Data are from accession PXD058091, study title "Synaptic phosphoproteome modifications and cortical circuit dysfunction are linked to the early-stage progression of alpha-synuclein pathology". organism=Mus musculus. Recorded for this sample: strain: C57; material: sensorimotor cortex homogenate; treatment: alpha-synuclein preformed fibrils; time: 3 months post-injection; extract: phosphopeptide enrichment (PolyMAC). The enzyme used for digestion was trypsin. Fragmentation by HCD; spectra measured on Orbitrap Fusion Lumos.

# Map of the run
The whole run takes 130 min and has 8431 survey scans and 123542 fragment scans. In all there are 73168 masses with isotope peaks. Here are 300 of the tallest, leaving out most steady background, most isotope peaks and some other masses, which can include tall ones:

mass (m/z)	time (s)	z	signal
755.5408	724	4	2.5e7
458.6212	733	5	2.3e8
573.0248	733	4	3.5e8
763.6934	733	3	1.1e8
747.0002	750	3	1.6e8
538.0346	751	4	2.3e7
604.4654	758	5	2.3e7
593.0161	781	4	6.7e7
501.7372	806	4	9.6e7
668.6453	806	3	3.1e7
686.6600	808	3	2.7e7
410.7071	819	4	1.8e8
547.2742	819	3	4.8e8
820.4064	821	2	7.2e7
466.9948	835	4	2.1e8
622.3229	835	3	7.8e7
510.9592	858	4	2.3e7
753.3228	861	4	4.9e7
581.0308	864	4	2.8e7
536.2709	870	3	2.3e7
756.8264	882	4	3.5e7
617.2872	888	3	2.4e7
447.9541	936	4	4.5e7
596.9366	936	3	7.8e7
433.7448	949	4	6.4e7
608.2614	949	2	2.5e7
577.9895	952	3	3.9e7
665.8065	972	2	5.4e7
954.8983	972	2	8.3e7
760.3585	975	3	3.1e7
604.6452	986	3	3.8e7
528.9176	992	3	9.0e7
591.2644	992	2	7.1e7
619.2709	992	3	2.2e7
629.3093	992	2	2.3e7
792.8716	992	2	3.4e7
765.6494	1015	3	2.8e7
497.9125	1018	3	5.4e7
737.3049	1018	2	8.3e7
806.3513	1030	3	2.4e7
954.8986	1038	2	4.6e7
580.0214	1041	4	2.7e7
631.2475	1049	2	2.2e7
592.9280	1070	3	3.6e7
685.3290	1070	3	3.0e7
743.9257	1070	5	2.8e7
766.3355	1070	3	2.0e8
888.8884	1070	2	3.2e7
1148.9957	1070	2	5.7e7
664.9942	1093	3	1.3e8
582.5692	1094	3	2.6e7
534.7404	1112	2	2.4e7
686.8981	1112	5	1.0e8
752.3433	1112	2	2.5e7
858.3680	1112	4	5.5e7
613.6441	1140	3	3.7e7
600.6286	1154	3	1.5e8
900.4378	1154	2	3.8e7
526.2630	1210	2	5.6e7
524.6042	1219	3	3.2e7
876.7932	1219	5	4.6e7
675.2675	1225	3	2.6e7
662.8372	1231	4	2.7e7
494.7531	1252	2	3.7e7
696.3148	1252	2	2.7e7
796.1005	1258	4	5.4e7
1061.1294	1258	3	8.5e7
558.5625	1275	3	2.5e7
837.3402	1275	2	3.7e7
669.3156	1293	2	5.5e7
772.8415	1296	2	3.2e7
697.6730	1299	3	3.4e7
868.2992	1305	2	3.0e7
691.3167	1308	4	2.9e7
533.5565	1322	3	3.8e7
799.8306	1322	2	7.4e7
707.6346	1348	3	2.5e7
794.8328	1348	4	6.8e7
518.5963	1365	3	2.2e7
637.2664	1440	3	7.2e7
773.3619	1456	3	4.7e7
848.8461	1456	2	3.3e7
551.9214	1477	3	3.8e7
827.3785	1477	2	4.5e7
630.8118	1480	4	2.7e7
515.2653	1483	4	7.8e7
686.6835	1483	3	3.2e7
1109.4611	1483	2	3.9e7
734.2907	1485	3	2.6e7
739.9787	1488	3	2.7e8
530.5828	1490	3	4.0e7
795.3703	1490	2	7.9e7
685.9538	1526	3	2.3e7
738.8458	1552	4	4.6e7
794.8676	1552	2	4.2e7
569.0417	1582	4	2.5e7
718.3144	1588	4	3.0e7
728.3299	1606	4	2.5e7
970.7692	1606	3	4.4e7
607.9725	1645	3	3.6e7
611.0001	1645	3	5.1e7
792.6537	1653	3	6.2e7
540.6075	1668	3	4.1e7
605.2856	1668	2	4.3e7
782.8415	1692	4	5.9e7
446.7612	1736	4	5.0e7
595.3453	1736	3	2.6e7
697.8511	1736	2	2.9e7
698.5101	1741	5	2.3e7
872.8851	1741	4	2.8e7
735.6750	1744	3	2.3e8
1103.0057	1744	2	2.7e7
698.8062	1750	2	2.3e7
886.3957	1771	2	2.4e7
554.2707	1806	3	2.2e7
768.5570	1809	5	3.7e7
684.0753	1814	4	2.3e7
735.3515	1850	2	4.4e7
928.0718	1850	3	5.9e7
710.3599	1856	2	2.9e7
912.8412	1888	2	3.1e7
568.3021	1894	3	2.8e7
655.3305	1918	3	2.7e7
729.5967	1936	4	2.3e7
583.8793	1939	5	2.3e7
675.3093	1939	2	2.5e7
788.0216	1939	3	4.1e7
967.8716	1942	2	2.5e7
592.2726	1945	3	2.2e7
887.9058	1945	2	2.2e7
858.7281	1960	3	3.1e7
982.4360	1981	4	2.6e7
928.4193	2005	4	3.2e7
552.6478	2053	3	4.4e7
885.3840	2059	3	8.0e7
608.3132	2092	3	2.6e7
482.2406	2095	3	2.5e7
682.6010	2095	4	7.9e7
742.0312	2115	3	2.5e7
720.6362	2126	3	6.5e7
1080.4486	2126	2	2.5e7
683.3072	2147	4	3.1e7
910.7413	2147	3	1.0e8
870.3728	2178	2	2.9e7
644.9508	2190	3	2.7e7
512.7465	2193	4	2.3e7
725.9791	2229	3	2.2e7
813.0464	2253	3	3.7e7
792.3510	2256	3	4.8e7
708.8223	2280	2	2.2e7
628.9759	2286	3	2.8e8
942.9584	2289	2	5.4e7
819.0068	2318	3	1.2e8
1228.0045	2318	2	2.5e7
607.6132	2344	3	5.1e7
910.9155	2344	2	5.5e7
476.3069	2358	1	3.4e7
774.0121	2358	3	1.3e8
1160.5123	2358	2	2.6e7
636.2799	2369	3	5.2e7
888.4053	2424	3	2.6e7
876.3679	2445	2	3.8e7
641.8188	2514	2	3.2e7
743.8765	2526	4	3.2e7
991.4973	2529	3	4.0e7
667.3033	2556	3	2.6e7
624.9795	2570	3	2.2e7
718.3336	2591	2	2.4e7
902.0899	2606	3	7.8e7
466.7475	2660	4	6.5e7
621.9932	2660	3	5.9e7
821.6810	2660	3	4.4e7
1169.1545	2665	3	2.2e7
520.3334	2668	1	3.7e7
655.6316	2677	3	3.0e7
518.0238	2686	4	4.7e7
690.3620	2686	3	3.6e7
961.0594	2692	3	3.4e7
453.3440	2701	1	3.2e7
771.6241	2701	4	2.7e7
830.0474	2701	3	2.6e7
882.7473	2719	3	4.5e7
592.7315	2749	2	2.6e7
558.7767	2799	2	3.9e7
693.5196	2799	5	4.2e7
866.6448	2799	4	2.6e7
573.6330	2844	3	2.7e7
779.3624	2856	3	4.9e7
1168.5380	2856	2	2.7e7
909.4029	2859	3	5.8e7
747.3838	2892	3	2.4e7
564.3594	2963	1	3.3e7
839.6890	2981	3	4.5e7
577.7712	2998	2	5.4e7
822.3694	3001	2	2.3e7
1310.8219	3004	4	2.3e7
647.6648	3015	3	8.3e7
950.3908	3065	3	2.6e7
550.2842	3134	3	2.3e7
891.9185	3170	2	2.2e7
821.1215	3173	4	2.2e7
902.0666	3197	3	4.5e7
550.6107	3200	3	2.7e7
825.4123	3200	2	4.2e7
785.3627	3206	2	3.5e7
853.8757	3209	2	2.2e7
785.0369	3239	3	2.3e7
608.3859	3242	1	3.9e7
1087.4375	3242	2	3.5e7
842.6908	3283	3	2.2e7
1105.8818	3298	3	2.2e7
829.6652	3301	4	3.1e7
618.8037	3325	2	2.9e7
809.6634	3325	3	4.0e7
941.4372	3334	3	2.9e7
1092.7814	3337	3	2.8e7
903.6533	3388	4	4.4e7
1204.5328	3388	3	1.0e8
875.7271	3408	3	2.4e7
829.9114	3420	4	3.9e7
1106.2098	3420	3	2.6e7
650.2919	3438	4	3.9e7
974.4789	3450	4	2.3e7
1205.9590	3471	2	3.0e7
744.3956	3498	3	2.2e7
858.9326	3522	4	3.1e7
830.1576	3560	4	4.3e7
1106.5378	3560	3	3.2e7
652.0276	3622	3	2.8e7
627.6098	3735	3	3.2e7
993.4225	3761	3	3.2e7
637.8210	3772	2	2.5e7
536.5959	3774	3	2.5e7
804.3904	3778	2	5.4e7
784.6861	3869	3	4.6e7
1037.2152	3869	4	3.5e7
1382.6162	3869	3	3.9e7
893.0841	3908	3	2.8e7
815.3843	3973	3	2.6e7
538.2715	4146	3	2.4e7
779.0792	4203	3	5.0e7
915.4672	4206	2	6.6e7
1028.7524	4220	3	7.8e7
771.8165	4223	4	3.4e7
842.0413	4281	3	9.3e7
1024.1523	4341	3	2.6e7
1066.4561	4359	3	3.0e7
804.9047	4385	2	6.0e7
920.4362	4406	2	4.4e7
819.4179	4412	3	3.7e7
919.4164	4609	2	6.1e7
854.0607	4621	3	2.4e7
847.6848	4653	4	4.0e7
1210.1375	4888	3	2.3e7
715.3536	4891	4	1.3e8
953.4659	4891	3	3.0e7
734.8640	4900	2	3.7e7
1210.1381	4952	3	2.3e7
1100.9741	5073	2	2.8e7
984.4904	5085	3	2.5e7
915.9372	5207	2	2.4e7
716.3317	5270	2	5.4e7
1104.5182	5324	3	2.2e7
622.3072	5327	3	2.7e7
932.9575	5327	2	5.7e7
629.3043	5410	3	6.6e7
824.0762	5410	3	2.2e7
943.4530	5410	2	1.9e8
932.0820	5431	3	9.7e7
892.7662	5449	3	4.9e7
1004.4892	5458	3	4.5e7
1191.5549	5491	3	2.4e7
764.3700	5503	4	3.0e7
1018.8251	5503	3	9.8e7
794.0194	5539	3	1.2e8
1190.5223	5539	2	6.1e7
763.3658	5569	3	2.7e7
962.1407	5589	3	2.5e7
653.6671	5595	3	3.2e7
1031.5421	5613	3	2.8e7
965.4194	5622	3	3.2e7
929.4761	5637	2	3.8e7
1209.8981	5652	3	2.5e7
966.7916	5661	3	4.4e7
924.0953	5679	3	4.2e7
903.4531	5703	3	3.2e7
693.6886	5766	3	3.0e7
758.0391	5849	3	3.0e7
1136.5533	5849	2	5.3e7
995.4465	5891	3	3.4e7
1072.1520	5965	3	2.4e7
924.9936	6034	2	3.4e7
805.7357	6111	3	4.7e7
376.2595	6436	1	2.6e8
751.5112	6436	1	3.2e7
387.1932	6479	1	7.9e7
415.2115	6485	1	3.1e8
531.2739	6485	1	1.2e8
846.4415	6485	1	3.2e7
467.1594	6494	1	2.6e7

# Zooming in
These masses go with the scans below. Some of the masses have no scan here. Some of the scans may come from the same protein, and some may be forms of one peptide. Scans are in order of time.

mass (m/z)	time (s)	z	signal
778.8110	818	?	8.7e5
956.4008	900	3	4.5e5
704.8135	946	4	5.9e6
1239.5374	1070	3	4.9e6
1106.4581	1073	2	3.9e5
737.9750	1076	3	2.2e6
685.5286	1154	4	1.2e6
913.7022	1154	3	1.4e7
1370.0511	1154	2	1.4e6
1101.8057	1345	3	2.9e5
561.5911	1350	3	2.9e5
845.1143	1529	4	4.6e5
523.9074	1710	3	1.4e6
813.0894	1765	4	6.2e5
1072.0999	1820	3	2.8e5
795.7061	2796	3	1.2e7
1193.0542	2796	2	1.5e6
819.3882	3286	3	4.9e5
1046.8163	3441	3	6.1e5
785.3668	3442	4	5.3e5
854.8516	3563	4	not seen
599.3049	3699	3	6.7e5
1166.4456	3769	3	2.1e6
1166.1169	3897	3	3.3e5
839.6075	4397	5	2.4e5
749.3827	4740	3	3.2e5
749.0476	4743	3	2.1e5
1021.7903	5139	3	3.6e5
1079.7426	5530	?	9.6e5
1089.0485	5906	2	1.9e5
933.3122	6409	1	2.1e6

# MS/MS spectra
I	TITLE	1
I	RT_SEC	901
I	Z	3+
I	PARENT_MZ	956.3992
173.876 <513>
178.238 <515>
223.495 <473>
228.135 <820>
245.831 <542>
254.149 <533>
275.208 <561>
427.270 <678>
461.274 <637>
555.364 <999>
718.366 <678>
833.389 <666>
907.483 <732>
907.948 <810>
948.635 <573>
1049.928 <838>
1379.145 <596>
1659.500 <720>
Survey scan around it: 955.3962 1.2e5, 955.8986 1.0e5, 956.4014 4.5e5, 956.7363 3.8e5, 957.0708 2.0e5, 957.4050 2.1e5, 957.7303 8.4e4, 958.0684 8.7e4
Top candidate: KNLAKPGVTSTS(ph)DS(ph)EDEDDQEGEKK
ID confidence: 0.15
Alternatives: KNLAKPGVTS(ph)TSDS(ph)EDEDDQEGEKK [0.15]; KNLAKPGVTS(ph)TS(ph)DSEDEDDQEGEKK [0.15]; KNLAKPGVT(ph)STSDS(ph)EDEDDQEGEKK [0.10]
Localization is not certain.
Explained peaks, taking the likeliest candidate:
555.364 b5
427.270 b4
718.366 y6
833.389 y7
461.274 y4
275.208 y2
254.149 int PGV

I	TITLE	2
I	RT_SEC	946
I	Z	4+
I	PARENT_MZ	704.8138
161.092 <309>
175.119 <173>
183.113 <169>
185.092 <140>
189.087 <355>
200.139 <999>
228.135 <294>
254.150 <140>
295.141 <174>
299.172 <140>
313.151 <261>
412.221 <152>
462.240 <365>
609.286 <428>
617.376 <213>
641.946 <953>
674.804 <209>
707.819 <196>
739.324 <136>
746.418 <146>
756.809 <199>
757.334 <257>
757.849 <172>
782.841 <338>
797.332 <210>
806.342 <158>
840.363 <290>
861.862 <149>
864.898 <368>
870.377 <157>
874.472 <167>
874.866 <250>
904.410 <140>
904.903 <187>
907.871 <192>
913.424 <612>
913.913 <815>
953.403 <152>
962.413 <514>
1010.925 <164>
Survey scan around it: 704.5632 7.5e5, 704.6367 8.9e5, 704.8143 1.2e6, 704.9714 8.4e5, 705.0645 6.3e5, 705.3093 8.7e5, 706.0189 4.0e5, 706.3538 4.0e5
Top candidate: NLAKPGVTSTS(ph)DSEDEDDQEGEKKR at M+1
ID confidence: 0.60
Alternatives: NLAKPGVTS(ph)TSDSEDEDDQEGEKKR at M+1 [0.20]; NLAKPGVT(ph)STSDSEDEDDQEGEKKR at M+1 [0.10]; NLAKPGVTST(ph)SDSEDEDDQEGEKKR at M+1 [0.05]
Localization is not certain.
Explained peaks, taking the likeliest candidate:
200.139 a2
782.841 y13²⁺
228.135 b2
840.363 y14²⁺
874.866 y15-H3PO4²⁺
617.376 y5
674.804 y11²⁺
175.119 y1
874.472 y7
746.418 y6
254.150 b5-NH3²⁺
299.172 b3
739.324 y12²⁺

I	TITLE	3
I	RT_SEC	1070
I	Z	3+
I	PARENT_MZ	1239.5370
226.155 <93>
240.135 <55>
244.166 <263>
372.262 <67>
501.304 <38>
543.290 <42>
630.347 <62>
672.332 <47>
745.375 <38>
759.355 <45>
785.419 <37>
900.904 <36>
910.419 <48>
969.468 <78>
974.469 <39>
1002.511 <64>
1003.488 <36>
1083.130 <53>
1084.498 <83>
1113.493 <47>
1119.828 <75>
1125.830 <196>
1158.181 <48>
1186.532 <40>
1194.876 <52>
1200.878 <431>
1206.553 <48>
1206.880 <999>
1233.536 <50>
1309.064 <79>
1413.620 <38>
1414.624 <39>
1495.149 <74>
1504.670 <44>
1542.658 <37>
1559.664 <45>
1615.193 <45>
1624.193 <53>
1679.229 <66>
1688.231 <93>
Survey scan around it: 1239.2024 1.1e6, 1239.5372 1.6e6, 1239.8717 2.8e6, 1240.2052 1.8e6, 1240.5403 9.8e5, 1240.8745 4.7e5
Top candidate: DAC(cam)VEN(deam)M(ox)AQLPQSEIVS(ph)DKEEKTEPASNSEQR
ID confidence: 0.15
Alternatives: DAC(cam)VENM(ox)AQLPQSEIVS(ph)DKEEKTEPASNSEQR at M+1 [0.05]; DAC(cam)VENM(ox)AQLPQS(ph)EIVSDKEEKTEPASNSEQR at M+1 [0.05]
Explained peaks, taking the likeliest candidate:
1206.880 precursor-H3PO4³⁺
1233.536 precursor-H2O³⁺
1504.670 y13
1414.624 b25-H3PO4²⁺
1542.658 b27²⁺

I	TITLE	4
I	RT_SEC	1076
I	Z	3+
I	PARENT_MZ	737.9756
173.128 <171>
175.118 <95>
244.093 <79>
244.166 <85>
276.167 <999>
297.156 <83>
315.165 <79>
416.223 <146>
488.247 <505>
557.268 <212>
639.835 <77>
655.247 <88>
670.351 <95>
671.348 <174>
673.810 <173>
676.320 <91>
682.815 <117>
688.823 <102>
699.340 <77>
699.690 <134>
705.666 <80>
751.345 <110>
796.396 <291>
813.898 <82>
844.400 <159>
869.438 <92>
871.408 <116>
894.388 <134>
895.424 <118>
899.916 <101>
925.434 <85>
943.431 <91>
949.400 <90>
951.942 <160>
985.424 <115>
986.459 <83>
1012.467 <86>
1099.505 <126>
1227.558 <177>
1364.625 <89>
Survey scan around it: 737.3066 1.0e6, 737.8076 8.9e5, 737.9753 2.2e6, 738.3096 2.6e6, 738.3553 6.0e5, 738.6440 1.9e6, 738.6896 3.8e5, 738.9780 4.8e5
Top candidate: LSQSVHHGASSEGS(ph)LS(ph)PDTR
ID confidence: 0.35
Alternatives: LSQSVHHGASS(ph)EGSLS(ph)PDTR [0.20]; LSQSVHHGAS(ph)SEGSLS(ph)PDTR [0.10]; LS(ph)QSVHHGASSEGSLS(ph)PDTR [0.10]
Localization is not certain.
Explained peaks, taking the likeliest candidate:
276.167 y2
488.247 y4
557.268 y5-H3PO4
673.810 b14-H3PO4²⁺
173.128 a2
894.388 y8-H3PO4
670.351 y6-H3PO4
175.118 y1
655.247 y5
297.156 int QSV-H2O
315.165 int QSV

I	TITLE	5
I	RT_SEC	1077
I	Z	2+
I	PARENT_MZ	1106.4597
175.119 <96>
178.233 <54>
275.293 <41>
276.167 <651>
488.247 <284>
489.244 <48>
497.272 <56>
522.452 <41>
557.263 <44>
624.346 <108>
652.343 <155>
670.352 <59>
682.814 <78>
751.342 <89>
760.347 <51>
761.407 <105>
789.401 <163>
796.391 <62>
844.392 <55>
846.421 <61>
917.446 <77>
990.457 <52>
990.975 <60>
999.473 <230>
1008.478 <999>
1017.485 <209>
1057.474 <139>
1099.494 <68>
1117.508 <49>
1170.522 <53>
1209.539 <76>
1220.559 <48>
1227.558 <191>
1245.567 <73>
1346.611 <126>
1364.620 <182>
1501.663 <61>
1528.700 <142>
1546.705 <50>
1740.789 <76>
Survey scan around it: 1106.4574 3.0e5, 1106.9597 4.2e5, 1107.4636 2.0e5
Top candidate: LSQSVHHGASSEGS(ph)LS(ph)PDTR
ID confidence: 0.80
Alternatives: LSQSVHHGASS(ph)EGSLS(ph)PDTR [0.10]; LSQSVHHGAS(ph)SEGSLS(ph)PDTR [0.05]
Localization is not certain.
Explained peaks, taking the likeliest candidate:
276.167 y2
488.247 y4
789.401 b7
652.343 b6
1057.474 precursor-H3PO4²⁺
1346.611 b14-H3PO4
624.346 a6
761.407 a7
175.119 y1
846.421 b8
670.352 y6-H3PO4
497.272 b5-H2O
1220.559 b12
557.263 y5-H3PO4

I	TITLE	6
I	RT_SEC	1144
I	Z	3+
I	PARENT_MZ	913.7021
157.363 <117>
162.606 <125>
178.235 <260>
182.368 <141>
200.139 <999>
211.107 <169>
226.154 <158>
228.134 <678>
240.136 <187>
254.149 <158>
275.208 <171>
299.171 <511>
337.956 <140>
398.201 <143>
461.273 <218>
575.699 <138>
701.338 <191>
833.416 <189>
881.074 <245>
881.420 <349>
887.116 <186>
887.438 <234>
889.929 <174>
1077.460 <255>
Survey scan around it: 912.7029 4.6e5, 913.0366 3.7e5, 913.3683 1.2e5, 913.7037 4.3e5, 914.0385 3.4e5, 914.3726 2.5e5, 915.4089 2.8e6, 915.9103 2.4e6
Top candidate: NLAKPGVTSTS(ph)DS(ph)EDEDDQEGEKK
ID confidence: 0.15
Alternatives: NLAKPGVTS(ph)TSDS(ph)EDEDDQEGEKK [0.15]; NLAKPGVTS(ph)TS(ph)DSEDEDDQEGEKK [0.15]; NLAKPGVT(ph)STSDS(ph)EDEDDQEGEKK [0.05]
Localization is not certain.
Explained peaks, taking the likeliest candidate:
200.139 a2
228.134 b2
299.171 b3
1077.460 y9
461.273 y4
275.208 y2
211.107 b2-NH3
226.154 int KP
254.149 b5-NH3²⁺

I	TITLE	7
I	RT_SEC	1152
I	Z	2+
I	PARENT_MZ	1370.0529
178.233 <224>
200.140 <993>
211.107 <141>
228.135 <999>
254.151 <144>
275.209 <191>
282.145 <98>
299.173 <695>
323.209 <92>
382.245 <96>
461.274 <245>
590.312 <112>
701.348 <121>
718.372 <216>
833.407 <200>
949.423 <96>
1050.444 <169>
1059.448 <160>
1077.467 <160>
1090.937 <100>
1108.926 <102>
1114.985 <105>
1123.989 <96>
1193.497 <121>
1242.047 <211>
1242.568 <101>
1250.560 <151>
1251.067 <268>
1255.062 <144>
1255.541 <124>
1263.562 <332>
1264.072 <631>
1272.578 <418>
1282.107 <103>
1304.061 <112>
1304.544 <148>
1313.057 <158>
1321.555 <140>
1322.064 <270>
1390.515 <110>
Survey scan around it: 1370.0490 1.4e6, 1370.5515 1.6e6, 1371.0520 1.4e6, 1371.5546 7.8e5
Top candidate: NLAKPGVTSTS(ph)DS(ph)EDEDDQEGEKK
ID confidence: 0.25
Alternatives: NLAKPGVTS(ph)TSDS(ph)EDEDDQEGEKK [0.15]; NLAKPGVTS(ph)TS(ph)DSEDEDDQEGEKK [0.10]; NLAKPGVTST(ph)SDS(ph)EDEDDQEGEKK [0.10]
Localization is not certain.
Explained peaks, taking the likeliest candidate:
228.135 b2
200.140 a2
299.173 b3
461.274 y4
718.372 y6
833.407 y7
275.209 y2
1059.448 y9-H2O
1077.467 y9
254.151 int PGV
211.107 b2-NH3
1321.555 y11
701.348 y6-NH3
590.312 y5
1090.937 b20-H3PO4²⁺
282.145 b3-NH3
382.245 int KPGV

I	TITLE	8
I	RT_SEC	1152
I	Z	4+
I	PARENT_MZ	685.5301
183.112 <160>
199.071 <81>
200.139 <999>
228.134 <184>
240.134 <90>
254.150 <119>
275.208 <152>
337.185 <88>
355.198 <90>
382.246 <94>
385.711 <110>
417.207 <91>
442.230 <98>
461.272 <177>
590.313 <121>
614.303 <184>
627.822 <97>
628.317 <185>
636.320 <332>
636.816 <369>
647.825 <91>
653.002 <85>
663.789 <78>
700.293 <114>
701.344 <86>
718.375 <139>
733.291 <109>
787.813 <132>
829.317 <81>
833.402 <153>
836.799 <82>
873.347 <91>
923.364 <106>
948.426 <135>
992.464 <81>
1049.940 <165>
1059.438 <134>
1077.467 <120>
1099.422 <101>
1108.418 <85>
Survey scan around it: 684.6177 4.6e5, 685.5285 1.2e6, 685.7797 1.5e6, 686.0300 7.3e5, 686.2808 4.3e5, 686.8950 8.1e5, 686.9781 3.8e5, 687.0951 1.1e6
Top candidate: NLAKPGVTSTS(ph)DS(ph)EDEDDQEGEKK
ID confidence: 0.45
Alternatives: NLAKPGVTS(ph)TSDS(ph)EDEDDQEGEKK [0.10]; NLAKPGVTS(ph)TS(ph)DSEDEDDQEGEKK [0.05]; NLAKPGVT(ph)STSDS(ph)EDEDDQEGEKK [0.05]
Localization is not certain.
Explained peaks, taking the likeliest candidate:
200.139 a2
228.134 b2
461.272 y4
833.402 y7
275.208 y2
718.375 y6
948.426 y8
590.313 y5
1077.467 y9
254.150 b5-NH3²⁺
442.230 int PGVTS
382.246 int KPGV
417.207 y7²⁺
355.198 int PGVT
701.344 y6-NH3
836.799 y14-H3PO4²⁺

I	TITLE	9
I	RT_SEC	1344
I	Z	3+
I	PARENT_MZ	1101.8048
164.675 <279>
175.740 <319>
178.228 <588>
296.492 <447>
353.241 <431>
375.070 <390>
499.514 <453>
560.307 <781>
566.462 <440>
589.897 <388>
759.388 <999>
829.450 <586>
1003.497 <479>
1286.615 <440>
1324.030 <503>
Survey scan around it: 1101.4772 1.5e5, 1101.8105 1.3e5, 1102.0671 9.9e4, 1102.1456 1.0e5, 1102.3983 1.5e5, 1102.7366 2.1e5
Top candidate: AASPTRSSSSASQSNHSC(cam)TSMPSS(ph)PATPASGTK at M+1
ID confidence: 0.15
Alternatives: AAS(ph)PTRSSSSASQSNHSC(cam)TSMPSSPATPASGTK at M+1 [0.10]; AASPTRSSSSASQSNHSC(cam)TS(ph)MPSSPATPASGTK at M+1 [0.05]
Localization is not certain.
Explained peaks, taking the likeliest candidate:
560.307 y6
829.450 y9
1003.497 b11

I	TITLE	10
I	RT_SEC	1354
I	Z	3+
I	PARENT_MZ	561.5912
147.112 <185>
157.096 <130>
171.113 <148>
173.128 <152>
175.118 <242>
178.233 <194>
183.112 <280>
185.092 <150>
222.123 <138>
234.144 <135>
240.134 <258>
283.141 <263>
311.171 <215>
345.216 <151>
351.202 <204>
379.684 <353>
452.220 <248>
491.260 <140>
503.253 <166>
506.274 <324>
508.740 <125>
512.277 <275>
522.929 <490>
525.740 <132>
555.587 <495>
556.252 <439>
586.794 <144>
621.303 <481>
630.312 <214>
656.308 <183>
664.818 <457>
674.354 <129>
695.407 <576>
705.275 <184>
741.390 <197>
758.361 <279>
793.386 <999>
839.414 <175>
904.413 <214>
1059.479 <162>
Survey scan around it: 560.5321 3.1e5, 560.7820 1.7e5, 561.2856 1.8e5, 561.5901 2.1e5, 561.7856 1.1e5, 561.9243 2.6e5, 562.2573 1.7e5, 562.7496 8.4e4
Top candidate: QKS(ph)SLEATHDMVTR
ID confidence: 0.70
Alternatives: QKSS(ph)LEATHDMVTR [0.25]
Localization is not certain.
Explained peaks, taking the likeliest candidate:
555.587 precursor-H2O³⁺
621.303 y5
664.818 y12-H3PO4²⁺
379.684 y6²⁺
506.274 y4
758.361 y6
240.134 b2-NH3
175.118 y1
630.312 y11²⁺
1059.479 y9
586.794 y10²⁺

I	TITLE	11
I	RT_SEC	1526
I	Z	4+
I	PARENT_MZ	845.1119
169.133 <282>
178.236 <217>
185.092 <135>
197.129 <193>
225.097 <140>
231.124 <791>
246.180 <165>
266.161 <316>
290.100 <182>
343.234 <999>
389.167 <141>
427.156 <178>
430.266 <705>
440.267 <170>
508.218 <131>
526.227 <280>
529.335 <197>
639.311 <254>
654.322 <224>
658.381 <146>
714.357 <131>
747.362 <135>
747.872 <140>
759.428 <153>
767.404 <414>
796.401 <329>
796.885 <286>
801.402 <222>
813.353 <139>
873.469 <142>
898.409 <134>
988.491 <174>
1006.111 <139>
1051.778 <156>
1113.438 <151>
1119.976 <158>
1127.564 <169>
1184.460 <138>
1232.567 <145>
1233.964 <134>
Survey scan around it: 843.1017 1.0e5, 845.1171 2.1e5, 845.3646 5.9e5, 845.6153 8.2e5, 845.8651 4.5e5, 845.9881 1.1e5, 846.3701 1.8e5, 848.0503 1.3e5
Top candidate: KHSSDVLKEES(ph)EDDQNHSDEDNTEVSPVK
ID confidence: 0.50
Alternatives: KHSSDVLKEESEDDQNHS(ph)DEDNTEVSPVK [0.40]
Localization is not certain.
Explained peaks, taking the likeliest candidate:
343.234 y3
430.266 y4
767.404 b7
266.161 b2
169.133 int PV-CO
654.322 b6
529.335 y5
197.129 int PV
290.100 int SSD
427.156 int HSSD
988.491 y9
246.180 y2
759.428 y7
658.381 y6
1232.567 y11
873.469 y8
389.167 int SSDV
225.097 int HS
185.092 int SP

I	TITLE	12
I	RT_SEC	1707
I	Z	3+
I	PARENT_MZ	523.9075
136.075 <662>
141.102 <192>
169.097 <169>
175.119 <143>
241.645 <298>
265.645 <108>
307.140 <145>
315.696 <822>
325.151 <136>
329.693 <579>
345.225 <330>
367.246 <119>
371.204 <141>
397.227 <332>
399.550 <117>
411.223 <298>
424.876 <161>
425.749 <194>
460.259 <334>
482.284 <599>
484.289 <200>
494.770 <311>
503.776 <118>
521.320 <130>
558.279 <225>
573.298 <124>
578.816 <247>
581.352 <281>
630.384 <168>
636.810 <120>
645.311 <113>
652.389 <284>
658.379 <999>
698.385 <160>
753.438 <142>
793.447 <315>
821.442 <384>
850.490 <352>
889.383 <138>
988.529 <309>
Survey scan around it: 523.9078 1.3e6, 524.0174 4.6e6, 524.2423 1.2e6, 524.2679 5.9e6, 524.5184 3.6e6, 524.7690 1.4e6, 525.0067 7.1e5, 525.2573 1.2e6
Top candidate: RQGS(ph)FSEDVISHK
ID confidence: 0.65
Alternatives: RQGSFS(ph)EDVISHK [0.25]
Localization is not certain.
Explained peaks, taking the likeliest candidate:
558.279 b5-H3PO4
484.289 y4
698.385 y6
371.204 y3
889.383 b8-H3PO4
645.311 b6-H3PO4

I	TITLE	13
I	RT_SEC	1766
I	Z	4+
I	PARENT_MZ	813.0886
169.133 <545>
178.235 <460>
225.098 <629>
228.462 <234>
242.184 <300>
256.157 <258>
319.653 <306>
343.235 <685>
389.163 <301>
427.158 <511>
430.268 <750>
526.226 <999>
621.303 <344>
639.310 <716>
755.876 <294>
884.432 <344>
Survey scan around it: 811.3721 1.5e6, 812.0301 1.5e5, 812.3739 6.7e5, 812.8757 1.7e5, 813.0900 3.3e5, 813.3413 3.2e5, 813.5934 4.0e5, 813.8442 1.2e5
Top candidate: HSSDVLKEESEDDQNHS(ph)DEDNTEVSPVK
ID confidence: 0.20
Alternatives: HSSDVLKEES(ph)EDDQNHSDEDNTEVSPVK [0.20]; HSSDVLKEESEDDQNHSDEDNT(ph)EVSPVK [0.15]
Localization is not certain.
Explained peaks, taking the likeliest candidate:
526.226 b5
430.268 y4
639.310 b6
343.235 y3
225.098 b2
427.158 b4
621.303 b6-H2O

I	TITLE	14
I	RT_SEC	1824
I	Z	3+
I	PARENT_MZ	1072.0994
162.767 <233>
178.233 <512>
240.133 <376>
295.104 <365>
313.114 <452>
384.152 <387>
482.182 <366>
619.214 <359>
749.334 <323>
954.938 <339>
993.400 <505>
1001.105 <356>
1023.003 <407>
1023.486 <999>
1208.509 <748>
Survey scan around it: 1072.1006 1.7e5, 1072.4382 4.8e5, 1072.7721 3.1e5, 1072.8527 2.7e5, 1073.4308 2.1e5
Top candidate: QSNAS(ph)S(ph)DVEVEEKETNVSKEDTDQEEK
ID confidence: 0.55
Explained peaks:
1208.509 y10
993.400 y8
313.114 b3-NH3
384.152 b4-NH3
954.938 y16²⁺
749.334 y6

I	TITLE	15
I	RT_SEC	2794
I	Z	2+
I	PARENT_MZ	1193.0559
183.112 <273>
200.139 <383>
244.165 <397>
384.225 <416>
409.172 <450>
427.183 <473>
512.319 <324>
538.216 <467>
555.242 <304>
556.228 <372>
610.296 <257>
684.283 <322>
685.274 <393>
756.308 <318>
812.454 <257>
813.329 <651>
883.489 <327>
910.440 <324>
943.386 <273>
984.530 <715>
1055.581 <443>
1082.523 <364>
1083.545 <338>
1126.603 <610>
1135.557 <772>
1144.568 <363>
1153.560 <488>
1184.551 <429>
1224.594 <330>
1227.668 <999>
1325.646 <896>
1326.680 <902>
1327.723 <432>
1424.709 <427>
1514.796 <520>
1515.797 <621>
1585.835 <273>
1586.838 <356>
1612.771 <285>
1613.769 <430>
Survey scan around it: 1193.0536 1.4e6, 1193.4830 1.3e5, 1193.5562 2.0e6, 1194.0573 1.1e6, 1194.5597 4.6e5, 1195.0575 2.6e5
Top candidate: QVDTEEAGMVTAATASNVKAS(ph)PK
ID confidence: 0.99
Explained peaks:
1227.668 y13-H3PO4
1325.646 y13
1135.557 y11-H2O
813.329 b8-NH3
1515.797 y16-H3PO4 M+1
1514.796 y16-H3PO4
1153.560 y11
427.183 b4-NH3
1055.581 y11-H3PO4
1613.769 y16 M+1
1424.709 y14
384.225 y4-H3PO4
244.165 y2
200.139 a2
556.228 b5-NH3
1082.523 y10
1586.838 y17-H3PO4 M+1
1224.594 y12
910.440 y8
512.319 y5-H3PO4
684.283 b6-H2O
756.308 b7-NH3
555.242 b5-H2O
1612.771 y16
1585.835 y17-H3PO4
943.386 b9-H2O
610.296 y5
812.454 y8-H3PO4

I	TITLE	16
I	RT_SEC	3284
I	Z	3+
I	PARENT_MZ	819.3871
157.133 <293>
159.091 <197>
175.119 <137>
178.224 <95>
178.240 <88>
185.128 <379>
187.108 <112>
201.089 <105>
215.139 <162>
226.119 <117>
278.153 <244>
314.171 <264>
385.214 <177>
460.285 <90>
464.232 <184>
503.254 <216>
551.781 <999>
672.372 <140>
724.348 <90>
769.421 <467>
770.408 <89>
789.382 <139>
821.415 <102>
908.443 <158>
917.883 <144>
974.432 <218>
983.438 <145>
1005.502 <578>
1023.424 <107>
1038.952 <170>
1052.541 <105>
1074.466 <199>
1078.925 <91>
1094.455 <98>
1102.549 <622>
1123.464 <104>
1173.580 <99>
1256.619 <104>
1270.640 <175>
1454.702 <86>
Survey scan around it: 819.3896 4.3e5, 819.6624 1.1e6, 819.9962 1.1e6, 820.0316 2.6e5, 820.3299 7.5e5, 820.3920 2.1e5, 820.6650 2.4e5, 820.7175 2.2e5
Top candidate: GPES(ph)PQKTPPSPAPPSFEEQLR
ID confidence: 0.45
Alternatives: GPESPQKT(ph)PPSPAPPSFEEQLR [0.30]; GPESPQKTPPS(ph)PAPPSFEEQLR [0.15]
Localization is not certain.
Explained peaks, taking the likeliest candidate:
551.781 y9²⁺
1102.549 y9
1005.502 y8
503.254 y8²⁺
1270.640 y11
908.443 y7
175.119 y1
226.119 int PQ
1256.619 b13-H3PO4
821.415 y6
1173.580 y10

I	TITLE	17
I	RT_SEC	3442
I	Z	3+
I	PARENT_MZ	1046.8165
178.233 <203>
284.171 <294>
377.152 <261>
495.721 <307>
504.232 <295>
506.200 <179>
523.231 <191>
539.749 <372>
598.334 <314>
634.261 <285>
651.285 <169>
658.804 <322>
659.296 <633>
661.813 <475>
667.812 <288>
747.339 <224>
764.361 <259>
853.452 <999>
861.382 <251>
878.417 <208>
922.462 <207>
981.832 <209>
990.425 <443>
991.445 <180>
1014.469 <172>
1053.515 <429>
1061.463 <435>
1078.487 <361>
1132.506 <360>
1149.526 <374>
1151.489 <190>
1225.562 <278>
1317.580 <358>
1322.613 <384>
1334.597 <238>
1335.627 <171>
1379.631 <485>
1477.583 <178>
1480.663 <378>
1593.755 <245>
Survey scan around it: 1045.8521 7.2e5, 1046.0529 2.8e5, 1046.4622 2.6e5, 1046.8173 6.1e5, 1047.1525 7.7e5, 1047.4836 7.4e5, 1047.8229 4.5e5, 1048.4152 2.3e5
Top candidate: QQHEQLNEAAQGILTGPGDMS(ph)PSASQVHK
ID confidence: 0.98
Explained peaks:
853.452 y8
659.296 b12-NH3²⁺
1379.631 y14-H3PO4
661.813 y13-H3PO4²⁺
990.425 b8-NH3
1061.463 b9-NH3
1053.515 y10-H3PO4
1322.613 y13-H3PO4
1480.663 y15-H3PO4
1149.526 b10
539.749 b9²⁺
1078.487 b9
1132.506 b10-NH3
1317.580 b12-NH3
658.804 b12-H2O²⁺
598.334 y5
495.721 b8-NH3²⁺
504.232 b8²⁺
284.171 y2
667.812 b12²⁺
634.261 b5-NH3
1225.562 y12-H3PO4
377.152 b3-NH3
764.361 b6
861.382 b7-NH3
1593.755 y16-H3PO4
1334.597 b12
747.339 b6-NH3
878.417 b7
922.462 y9-H3PO4
523.231 b4
1151.489 y10
506.200 b4-NH3
651.285 b5

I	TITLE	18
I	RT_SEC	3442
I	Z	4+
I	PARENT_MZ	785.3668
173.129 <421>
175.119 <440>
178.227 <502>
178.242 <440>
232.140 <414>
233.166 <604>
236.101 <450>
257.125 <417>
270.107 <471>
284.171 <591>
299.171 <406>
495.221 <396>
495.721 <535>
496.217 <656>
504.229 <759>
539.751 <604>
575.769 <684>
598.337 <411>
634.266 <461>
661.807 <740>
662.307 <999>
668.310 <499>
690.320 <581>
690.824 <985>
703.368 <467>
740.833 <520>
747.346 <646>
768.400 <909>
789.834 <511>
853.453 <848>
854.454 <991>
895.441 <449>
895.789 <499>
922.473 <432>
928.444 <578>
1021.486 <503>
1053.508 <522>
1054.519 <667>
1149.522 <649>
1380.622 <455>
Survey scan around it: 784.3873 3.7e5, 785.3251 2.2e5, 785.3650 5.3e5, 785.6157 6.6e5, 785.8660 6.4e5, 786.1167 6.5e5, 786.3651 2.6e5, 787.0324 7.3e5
Same neutral mass as scan 17, in a different charge state and at about the same time. Shared peaks include that scan's b8²⁺, b9²⁺, b10, y2, y5 and y8.
Top candidate: QQHEQLNEAAQGILTGPGDMS(ph)PSASQVHK
ID confidence: 0.90
Explained peaks:
662.307 y13-H3PO4²⁺ M+1
853.453 y8
504.229 b8²⁺
661.807 y13-H3PO4²⁺
1054.519 y10-H3PO4 M+1
1149.522 b10
747.346 b6-NH3
539.751 b9²⁺
284.171 y2
690.320 y14-H3PO4²⁺
928.444 b18-NH3²⁺
495.721 b8-NH3²⁺
1053.508 y10-H3PO4
789.834 y15²⁺
270.107 int PGD
634.266 b5-NH3
922.473 y9-H3PO4
257.125 b2
598.337 y5
299.171 int QGI
495.221 b8-H2O²⁺

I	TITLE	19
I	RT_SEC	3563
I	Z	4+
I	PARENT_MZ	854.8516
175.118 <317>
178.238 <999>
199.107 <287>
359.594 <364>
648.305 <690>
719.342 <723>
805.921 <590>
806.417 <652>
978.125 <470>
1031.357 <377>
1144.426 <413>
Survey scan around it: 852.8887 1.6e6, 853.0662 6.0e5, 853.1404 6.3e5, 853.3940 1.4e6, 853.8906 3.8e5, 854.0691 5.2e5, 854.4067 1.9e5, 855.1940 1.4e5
Top candidate: RGSDAS(ph)DFDLLETQSAC(cam)SDTSESSAAGGQGSSR
ID confidence: 0.30
Alternatives: RGS(ph)DASDFDLLETQSAC(cam)SDTSESSAAGGQGSSR [0.30]
Localization is not certain.
Explained peaks, taking the likeliest candidate:
719.342 y8
648.305 y7
1144.426 b10
1031.357 b9
175.118 y1

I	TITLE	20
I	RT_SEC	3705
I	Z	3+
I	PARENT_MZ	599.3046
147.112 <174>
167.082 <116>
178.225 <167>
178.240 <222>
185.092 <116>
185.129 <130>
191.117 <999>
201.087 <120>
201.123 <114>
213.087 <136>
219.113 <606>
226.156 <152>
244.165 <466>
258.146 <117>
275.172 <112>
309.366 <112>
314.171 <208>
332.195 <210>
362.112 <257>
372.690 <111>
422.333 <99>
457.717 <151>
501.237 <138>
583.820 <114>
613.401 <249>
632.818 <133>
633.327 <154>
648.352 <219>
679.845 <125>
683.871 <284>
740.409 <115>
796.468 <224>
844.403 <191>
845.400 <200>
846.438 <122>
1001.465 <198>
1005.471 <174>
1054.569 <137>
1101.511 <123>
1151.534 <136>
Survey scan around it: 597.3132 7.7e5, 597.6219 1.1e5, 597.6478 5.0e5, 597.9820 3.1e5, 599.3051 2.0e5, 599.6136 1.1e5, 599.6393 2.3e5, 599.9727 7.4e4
Top candidate: AFLAELEQNS(ph)PKIQK
ID confidence: 0.99
Explained peaks:
191.117 a2
219.113 b2
683.871 y12-H3PO4²⁺
613.401 y5
796.468 y7-H3PO4
648.352 y11-H3PO4²⁺
332.195 b3
314.171 int LAE
147.112 y1
1005.471 y8-NH3
226.156 int PK
1151.534 y9
632.818 y10²⁺
185.129 int LA
201.087 int AE
258.146 y2-NH3
740.409 y13-H3PO4²⁺
275.172 y2

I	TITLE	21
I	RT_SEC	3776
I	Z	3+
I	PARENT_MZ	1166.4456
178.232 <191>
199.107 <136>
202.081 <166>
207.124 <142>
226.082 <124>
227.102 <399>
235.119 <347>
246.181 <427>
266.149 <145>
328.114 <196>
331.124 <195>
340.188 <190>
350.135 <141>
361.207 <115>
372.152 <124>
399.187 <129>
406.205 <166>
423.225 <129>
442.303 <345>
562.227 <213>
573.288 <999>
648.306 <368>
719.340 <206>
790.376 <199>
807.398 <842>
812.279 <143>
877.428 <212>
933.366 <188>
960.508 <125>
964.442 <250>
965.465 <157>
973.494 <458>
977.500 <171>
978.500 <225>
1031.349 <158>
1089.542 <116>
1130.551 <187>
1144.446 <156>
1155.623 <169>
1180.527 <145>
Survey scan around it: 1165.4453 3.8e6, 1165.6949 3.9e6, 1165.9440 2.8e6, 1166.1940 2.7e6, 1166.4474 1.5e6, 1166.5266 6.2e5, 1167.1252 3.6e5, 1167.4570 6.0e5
Top candidate: RGSDAS(ph)DFDLLETQSAC(cam)S(ph)DTSESSAAGGQGSSR at M+1
ID confidence: 0.15
Alternatives: RGS(ph)DASDFDLLETQSAC(cam)S(ph)DTSESSAAGGQGSSR at M+1 [0.10]; RGSDAS(ph)DFDLLETQS(ph)AC(cam)SDTSESSAAGGQGSSR at M+1 [0.10]; RGS(ph)DASDFDLLETQS(ph)AC(cam)SDTSESSAAGGQGSSR at M+1 [0.10]
Localization is not certain.
Explained peaks, taking the likeliest candidate:
648.306 y7
964.442 y11
877.428 y10
719.340 y8
790.376 y9
331.124 int GSDA
933.366 b9-H3PO4
406.205 y4
1031.349 b9
1144.446 b10
1180.527 y13

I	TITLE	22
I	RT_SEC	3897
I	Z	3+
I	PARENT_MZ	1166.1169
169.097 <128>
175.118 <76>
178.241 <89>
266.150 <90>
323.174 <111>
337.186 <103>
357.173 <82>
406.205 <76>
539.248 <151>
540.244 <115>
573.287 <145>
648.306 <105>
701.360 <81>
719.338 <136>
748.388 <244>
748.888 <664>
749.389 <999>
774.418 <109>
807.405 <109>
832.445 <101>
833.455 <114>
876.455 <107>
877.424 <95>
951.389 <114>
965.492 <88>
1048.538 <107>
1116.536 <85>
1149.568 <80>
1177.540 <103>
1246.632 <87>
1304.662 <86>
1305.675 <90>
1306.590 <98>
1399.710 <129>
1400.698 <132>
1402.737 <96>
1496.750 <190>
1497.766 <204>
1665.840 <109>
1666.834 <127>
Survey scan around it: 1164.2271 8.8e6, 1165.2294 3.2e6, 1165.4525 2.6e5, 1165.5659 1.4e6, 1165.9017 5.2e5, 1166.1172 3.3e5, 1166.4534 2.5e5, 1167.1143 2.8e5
Top candidate: RGSDASDFDLLETQSAC(cam)SDTS(ph)ES(ph)SAAGGQGSSR
ID confidence: 0.10
Alternatives: RGSDASDFDLLETQSAC(cam)S(ph)DTSES(ph)SAAGGQGSSR [0.10]; RGSDASDFDLLETQS(ph)AC(cam)SDTSES(ph)SAAGGQGSSR [0.05]; RGSDASDFDLLETQSAC(cam)S(ph)DTS(ph)ESSAAGGQGSSR [0.05]
Localization is not certain.
Explained peaks, taking the likeliest candidate:
719.338 y8
951.389 b9
648.306 y7
1177.540 b11
1306.590 b12
877.424 y10
175.118 y1
406.205 y4

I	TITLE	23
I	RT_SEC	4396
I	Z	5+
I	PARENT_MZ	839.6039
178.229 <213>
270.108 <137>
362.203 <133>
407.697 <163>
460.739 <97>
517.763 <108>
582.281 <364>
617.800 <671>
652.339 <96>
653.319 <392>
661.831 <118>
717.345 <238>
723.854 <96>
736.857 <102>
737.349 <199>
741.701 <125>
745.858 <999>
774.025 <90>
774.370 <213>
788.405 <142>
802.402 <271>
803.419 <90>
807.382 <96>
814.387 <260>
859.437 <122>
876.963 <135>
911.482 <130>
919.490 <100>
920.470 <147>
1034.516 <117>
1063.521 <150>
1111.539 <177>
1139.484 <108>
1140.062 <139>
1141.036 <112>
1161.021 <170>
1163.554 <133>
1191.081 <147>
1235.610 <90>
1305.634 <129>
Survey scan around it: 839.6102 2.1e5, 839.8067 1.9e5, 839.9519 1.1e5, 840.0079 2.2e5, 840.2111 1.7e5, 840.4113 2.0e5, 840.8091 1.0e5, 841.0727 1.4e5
Top candidate: RQQHEQLNEAAQGILTGPGDMS(ph)PSASQVHKDLQSISQK
ID confidence: 0.80
Explained peaks:
745.858 b13²⁺
617.800 b10²⁺
653.319 b11²⁺
582.281 b9²⁺
802.402 b14²⁺
717.345 b12²⁺
737.349 b13-NH3²⁺
1111.539 y21-H3PO4²⁺
1063.521 b20-H2O²⁺
920.470 b7
1140.062 y22-H3PO4²⁺
270.108 int PGD
876.963 y16²⁺
1163.554 b9
362.203 y3
911.482 y17-H3PO4²⁺
1305.634 b11
1034.516 b8
517.763 b8²⁺
736.857 b13-H2O²⁺
460.739 b7²⁺
807.382 b6
774.025 y21³⁺

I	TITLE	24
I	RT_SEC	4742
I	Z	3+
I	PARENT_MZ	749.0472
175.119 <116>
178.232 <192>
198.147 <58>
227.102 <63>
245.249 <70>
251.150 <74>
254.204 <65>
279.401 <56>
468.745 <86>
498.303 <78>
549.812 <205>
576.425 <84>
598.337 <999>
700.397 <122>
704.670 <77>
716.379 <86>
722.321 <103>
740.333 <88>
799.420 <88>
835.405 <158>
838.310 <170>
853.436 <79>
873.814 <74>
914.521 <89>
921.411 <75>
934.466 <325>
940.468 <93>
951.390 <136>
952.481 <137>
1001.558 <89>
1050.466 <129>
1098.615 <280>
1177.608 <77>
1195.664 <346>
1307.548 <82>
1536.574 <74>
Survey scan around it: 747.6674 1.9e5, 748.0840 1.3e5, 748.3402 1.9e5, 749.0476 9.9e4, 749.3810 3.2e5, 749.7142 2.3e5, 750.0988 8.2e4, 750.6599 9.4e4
Top candidate: GHFS(ph)SLELVPPSTLTTTHLK
ID confidence: 0.45
Alternatives: GHFSS(ph)LELVPPSTLTTTHLK [0.45]
Localization is not certain.
Explained peaks, taking the likeliest candidate:
598.337 y11²⁺
1195.664 y11
1098.615 y10
549.812 y10²⁺
838.310 b7
952.481 y17²⁺
951.390 b8
1050.466 b9
700.397 y6
914.521 y8
1001.558 y9
740.333 b7-H3PO4
716.379 precursor-H3PO4³⁺
498.303 y4
251.150 int HL

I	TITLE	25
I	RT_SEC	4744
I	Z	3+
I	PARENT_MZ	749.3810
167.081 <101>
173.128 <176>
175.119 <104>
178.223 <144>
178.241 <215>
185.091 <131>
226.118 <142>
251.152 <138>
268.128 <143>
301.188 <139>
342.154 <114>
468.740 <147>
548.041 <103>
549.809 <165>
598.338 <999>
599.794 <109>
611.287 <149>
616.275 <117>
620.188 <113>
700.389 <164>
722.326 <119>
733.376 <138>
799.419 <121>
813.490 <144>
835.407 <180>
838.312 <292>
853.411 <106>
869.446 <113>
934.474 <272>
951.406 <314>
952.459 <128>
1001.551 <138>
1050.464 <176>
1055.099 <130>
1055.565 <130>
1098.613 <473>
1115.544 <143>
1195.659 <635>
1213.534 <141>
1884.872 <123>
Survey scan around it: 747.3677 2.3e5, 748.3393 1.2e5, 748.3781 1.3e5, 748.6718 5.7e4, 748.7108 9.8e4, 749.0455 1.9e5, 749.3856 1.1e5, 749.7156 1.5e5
Top candidate: GHFS(ph)SLELVPPSTLTTTHLK at M+1
ID confidence: 0.50
Alternatives: GHFSS(ph)LELVPPSTLTTTHLK at M+1 [0.40]
Localization is not certain.
Explained peaks, taking the likeliest candidate:
598.338 y11²⁺
1195.659 y11
1098.613 y10
951.406 b8
838.312 b7
1050.464 b9
549.809 y10²⁺
700.389 y6
611.287 b6-H3PO4
813.490 y7
251.152 int HL
1001.551 y9
185.091 int PS
342.154 b3
853.411 b8-H3PO4
167.081 int PS-H2O

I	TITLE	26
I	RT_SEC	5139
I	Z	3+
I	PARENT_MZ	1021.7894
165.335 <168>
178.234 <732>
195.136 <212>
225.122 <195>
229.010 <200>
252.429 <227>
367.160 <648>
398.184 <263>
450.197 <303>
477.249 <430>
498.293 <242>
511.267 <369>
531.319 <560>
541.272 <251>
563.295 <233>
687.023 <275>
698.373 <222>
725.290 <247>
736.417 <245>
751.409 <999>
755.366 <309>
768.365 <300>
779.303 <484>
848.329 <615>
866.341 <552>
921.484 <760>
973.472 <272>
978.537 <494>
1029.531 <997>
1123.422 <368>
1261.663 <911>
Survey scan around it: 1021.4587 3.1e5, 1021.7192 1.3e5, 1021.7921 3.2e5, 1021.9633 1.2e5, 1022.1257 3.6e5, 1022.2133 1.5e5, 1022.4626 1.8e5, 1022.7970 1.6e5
Top candidate: S(ph)ERSGS(ph)LSPC(cam)PPGDTLPWNLPLHEQK at M+1
ID confidence: 0.20
Alternatives: S(ph)ERS(ph)GSLSPC(cam)PPGDTLPWNLPLHEQK at M+1 [0.20]; SERS(ph)GS(ph)LSPC(cam)PPGDTLPWNLPLHEQK at M+1 [0.15]; S(ph)ERSGSLS(ph)PC(cam)PPGDTLPWNLPLHEQK at M+1 [0.15]
Localization is not certain.
Explained peaks, taking the likeliest candidate:
751.409 y6
1261.663 y10
921.484 y16²⁺
367.160 int PPGD
866.341 b8-H3PO4
978.537 y8
779.303 b7-H3PO4
511.267 int LPWN
1123.422 b10-H3PO4
398.184 int PWN
541.272 y4

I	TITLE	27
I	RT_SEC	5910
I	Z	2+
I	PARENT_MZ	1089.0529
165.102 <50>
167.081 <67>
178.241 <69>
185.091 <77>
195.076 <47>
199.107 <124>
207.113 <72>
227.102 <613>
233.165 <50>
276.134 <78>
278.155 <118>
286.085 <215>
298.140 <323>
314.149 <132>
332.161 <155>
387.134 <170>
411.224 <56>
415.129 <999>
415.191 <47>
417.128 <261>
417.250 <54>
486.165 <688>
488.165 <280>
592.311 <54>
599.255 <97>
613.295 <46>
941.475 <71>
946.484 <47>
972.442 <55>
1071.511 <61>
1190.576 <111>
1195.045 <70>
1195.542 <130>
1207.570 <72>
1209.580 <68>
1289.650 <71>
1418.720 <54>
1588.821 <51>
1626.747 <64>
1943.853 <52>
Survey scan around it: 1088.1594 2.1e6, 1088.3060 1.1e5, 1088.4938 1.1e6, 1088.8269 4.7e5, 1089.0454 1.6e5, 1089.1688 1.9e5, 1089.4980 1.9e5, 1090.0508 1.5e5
Top candidate: STITDAGLEVMLEQMQGVVR
ID confidence: 0.60
Explained peaks:
1289.650 y11
1418.720 y12
1588.821 y14
946.484 y8

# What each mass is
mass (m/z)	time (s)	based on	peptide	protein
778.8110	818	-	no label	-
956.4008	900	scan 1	KNLAKPGVTSTS(ph)DS(ph)EDEDDQEGEKK (only a guess)	Psip1, if the peptide is right
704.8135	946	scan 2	NLAKPGVTSTS(ph)DSEDEDDQEGEKKR at M+1 (site uncertain)	Psip1
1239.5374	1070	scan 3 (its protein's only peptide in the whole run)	DAC(cam)VEN(deam)M(ox)AQLPQSEIVS(ph)DKEEKTEPASNSEQR (only a guess)	Bdp1, if the peptide is right (rests on one peptide)
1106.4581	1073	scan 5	LSQSVHHGASSEGS(ph)LS(ph)PDTR (site uncertain)	Wasf3
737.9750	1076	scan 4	LSQSVHHGASSEGS(ph)LS(ph)PDTR (only a guess)	Wasf3, if the peptide is right
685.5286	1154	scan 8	NLAKPGVTSTS(ph)DS(ph)EDEDDQEGEKK (only a guess)	Psip1, if the peptide is right
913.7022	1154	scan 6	NLAKPGVTSTS(ph)DS(ph)EDEDDQEGEKK (only a guess)	Psip1, if the peptide is right
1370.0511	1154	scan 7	NLAKPGVTSTS(ph)DS(ph)EDEDDQEGEKK (only a guess)	Psip1, if the peptide is right
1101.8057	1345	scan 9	AASPTRSSSSASQSNHSC(cam)TSMPSS(ph)PATPASGTK at M+1 (only a guess)	Macf1, if the peptide is right
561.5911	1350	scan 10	QKS(ph)SLEATHDMVTR (site uncertain)	Macf1
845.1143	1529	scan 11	KHSSDVLKEES(ph)EDDQNHSDEDNTEVSPVK (site uncertain)	Rasgrf1
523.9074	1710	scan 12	RQGS(ph)FSEDVISHK (site uncertain)	Macf1
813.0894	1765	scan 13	HSSDVLKEESEDDQNHS(ph)DEDNTEVSPVK (only a guess)	Rasgrf1, if the peptide is right
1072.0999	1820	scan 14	QSNAS(ph)S(ph)DVEVEEKETNVSKEDTDQEEK (uncertain)	Psip1, if the peptide is right
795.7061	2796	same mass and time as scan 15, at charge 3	QVDTEEAGMVTAATASNVKAS(ph)PK	Psip1
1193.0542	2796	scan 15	QVDTEEAGMVTAATASNVKAS(ph)PK	Psip1
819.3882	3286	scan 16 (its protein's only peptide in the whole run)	GPES(ph)PQKTPPSPAPPSFEEQLR (site uncertain)	Ankrd13d (rests on one peptide)
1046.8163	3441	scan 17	QQHEQLNEAAQGILTGPGDMS(ph)PSASQVHK	Macf1
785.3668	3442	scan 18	QQHEQLNEAAQGILTGPGDMS(ph)PSASQVHK	Macf1
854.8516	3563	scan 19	RGSDAS(ph)DFDLLETQSAC(cam)SDTSESSAAGGQGSSR (only a guess)	Macf1, if the peptide is right
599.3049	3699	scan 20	AFLAELEQNS(ph)PKIQK	Macf1
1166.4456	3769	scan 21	RGSDAS(ph)DFDLLETQSAC(cam)S(ph)DTSESSAAGGQGSSR at M+1 (only a guess)	Macf1, if the peptide is right
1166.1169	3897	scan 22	RGSDASDFDLLETQSAC(cam)SDTS(ph)ES(ph)SAAGGQGSSR (only a guess)	Macf1, if the peptide is right
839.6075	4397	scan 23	RQQHEQLNEAAQGILTGPGDMS(ph)PSASQVHKDLQSISQK (uncertain)	Macf1, if the peptide is right
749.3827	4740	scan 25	GHFS(ph)SLELVPPSTLTTTHLK at M+1 (site uncertain)	Macf1
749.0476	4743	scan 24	GHFS(ph)SLELVPPSTLTTTHLK (site uncertain)	Macf1
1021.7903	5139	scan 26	S(ph)ERSGS(ph)LSPC(cam)PPGDTLPWNLPLHEQK at M+1 (only a guess)	Macf1, if the peptide is right
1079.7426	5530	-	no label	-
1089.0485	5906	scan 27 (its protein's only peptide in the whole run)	STITDAGLEVMLEQMQGVVR (uncertain)	Fbxl16, if the peptide is right (rests on one peptide)
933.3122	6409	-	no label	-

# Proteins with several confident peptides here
- Scans 2 and 15: 2 peptides of PC4 and SFRS1-interacting protein (Psip1, Q99JF8). These scans cover residues 156-178 and 262-286 of its 528 residues. Scans 1, 6, 7, 8 and 14 may belong here too.
- Scans 10, 12, 17, 18, 20, 24 and 25: 5 peptides of Microtubule-actin cross-linking factor 1, isoforms 1/2/3/4 (Macf1, Q9QXZ0). These scans cover residues 530-549, 3886-3898, 4127-4140, 4474-4488 and 4591-4619 of its 7354 residues. Scans 9, 19, 21, 22, 23 and 26 may belong here too.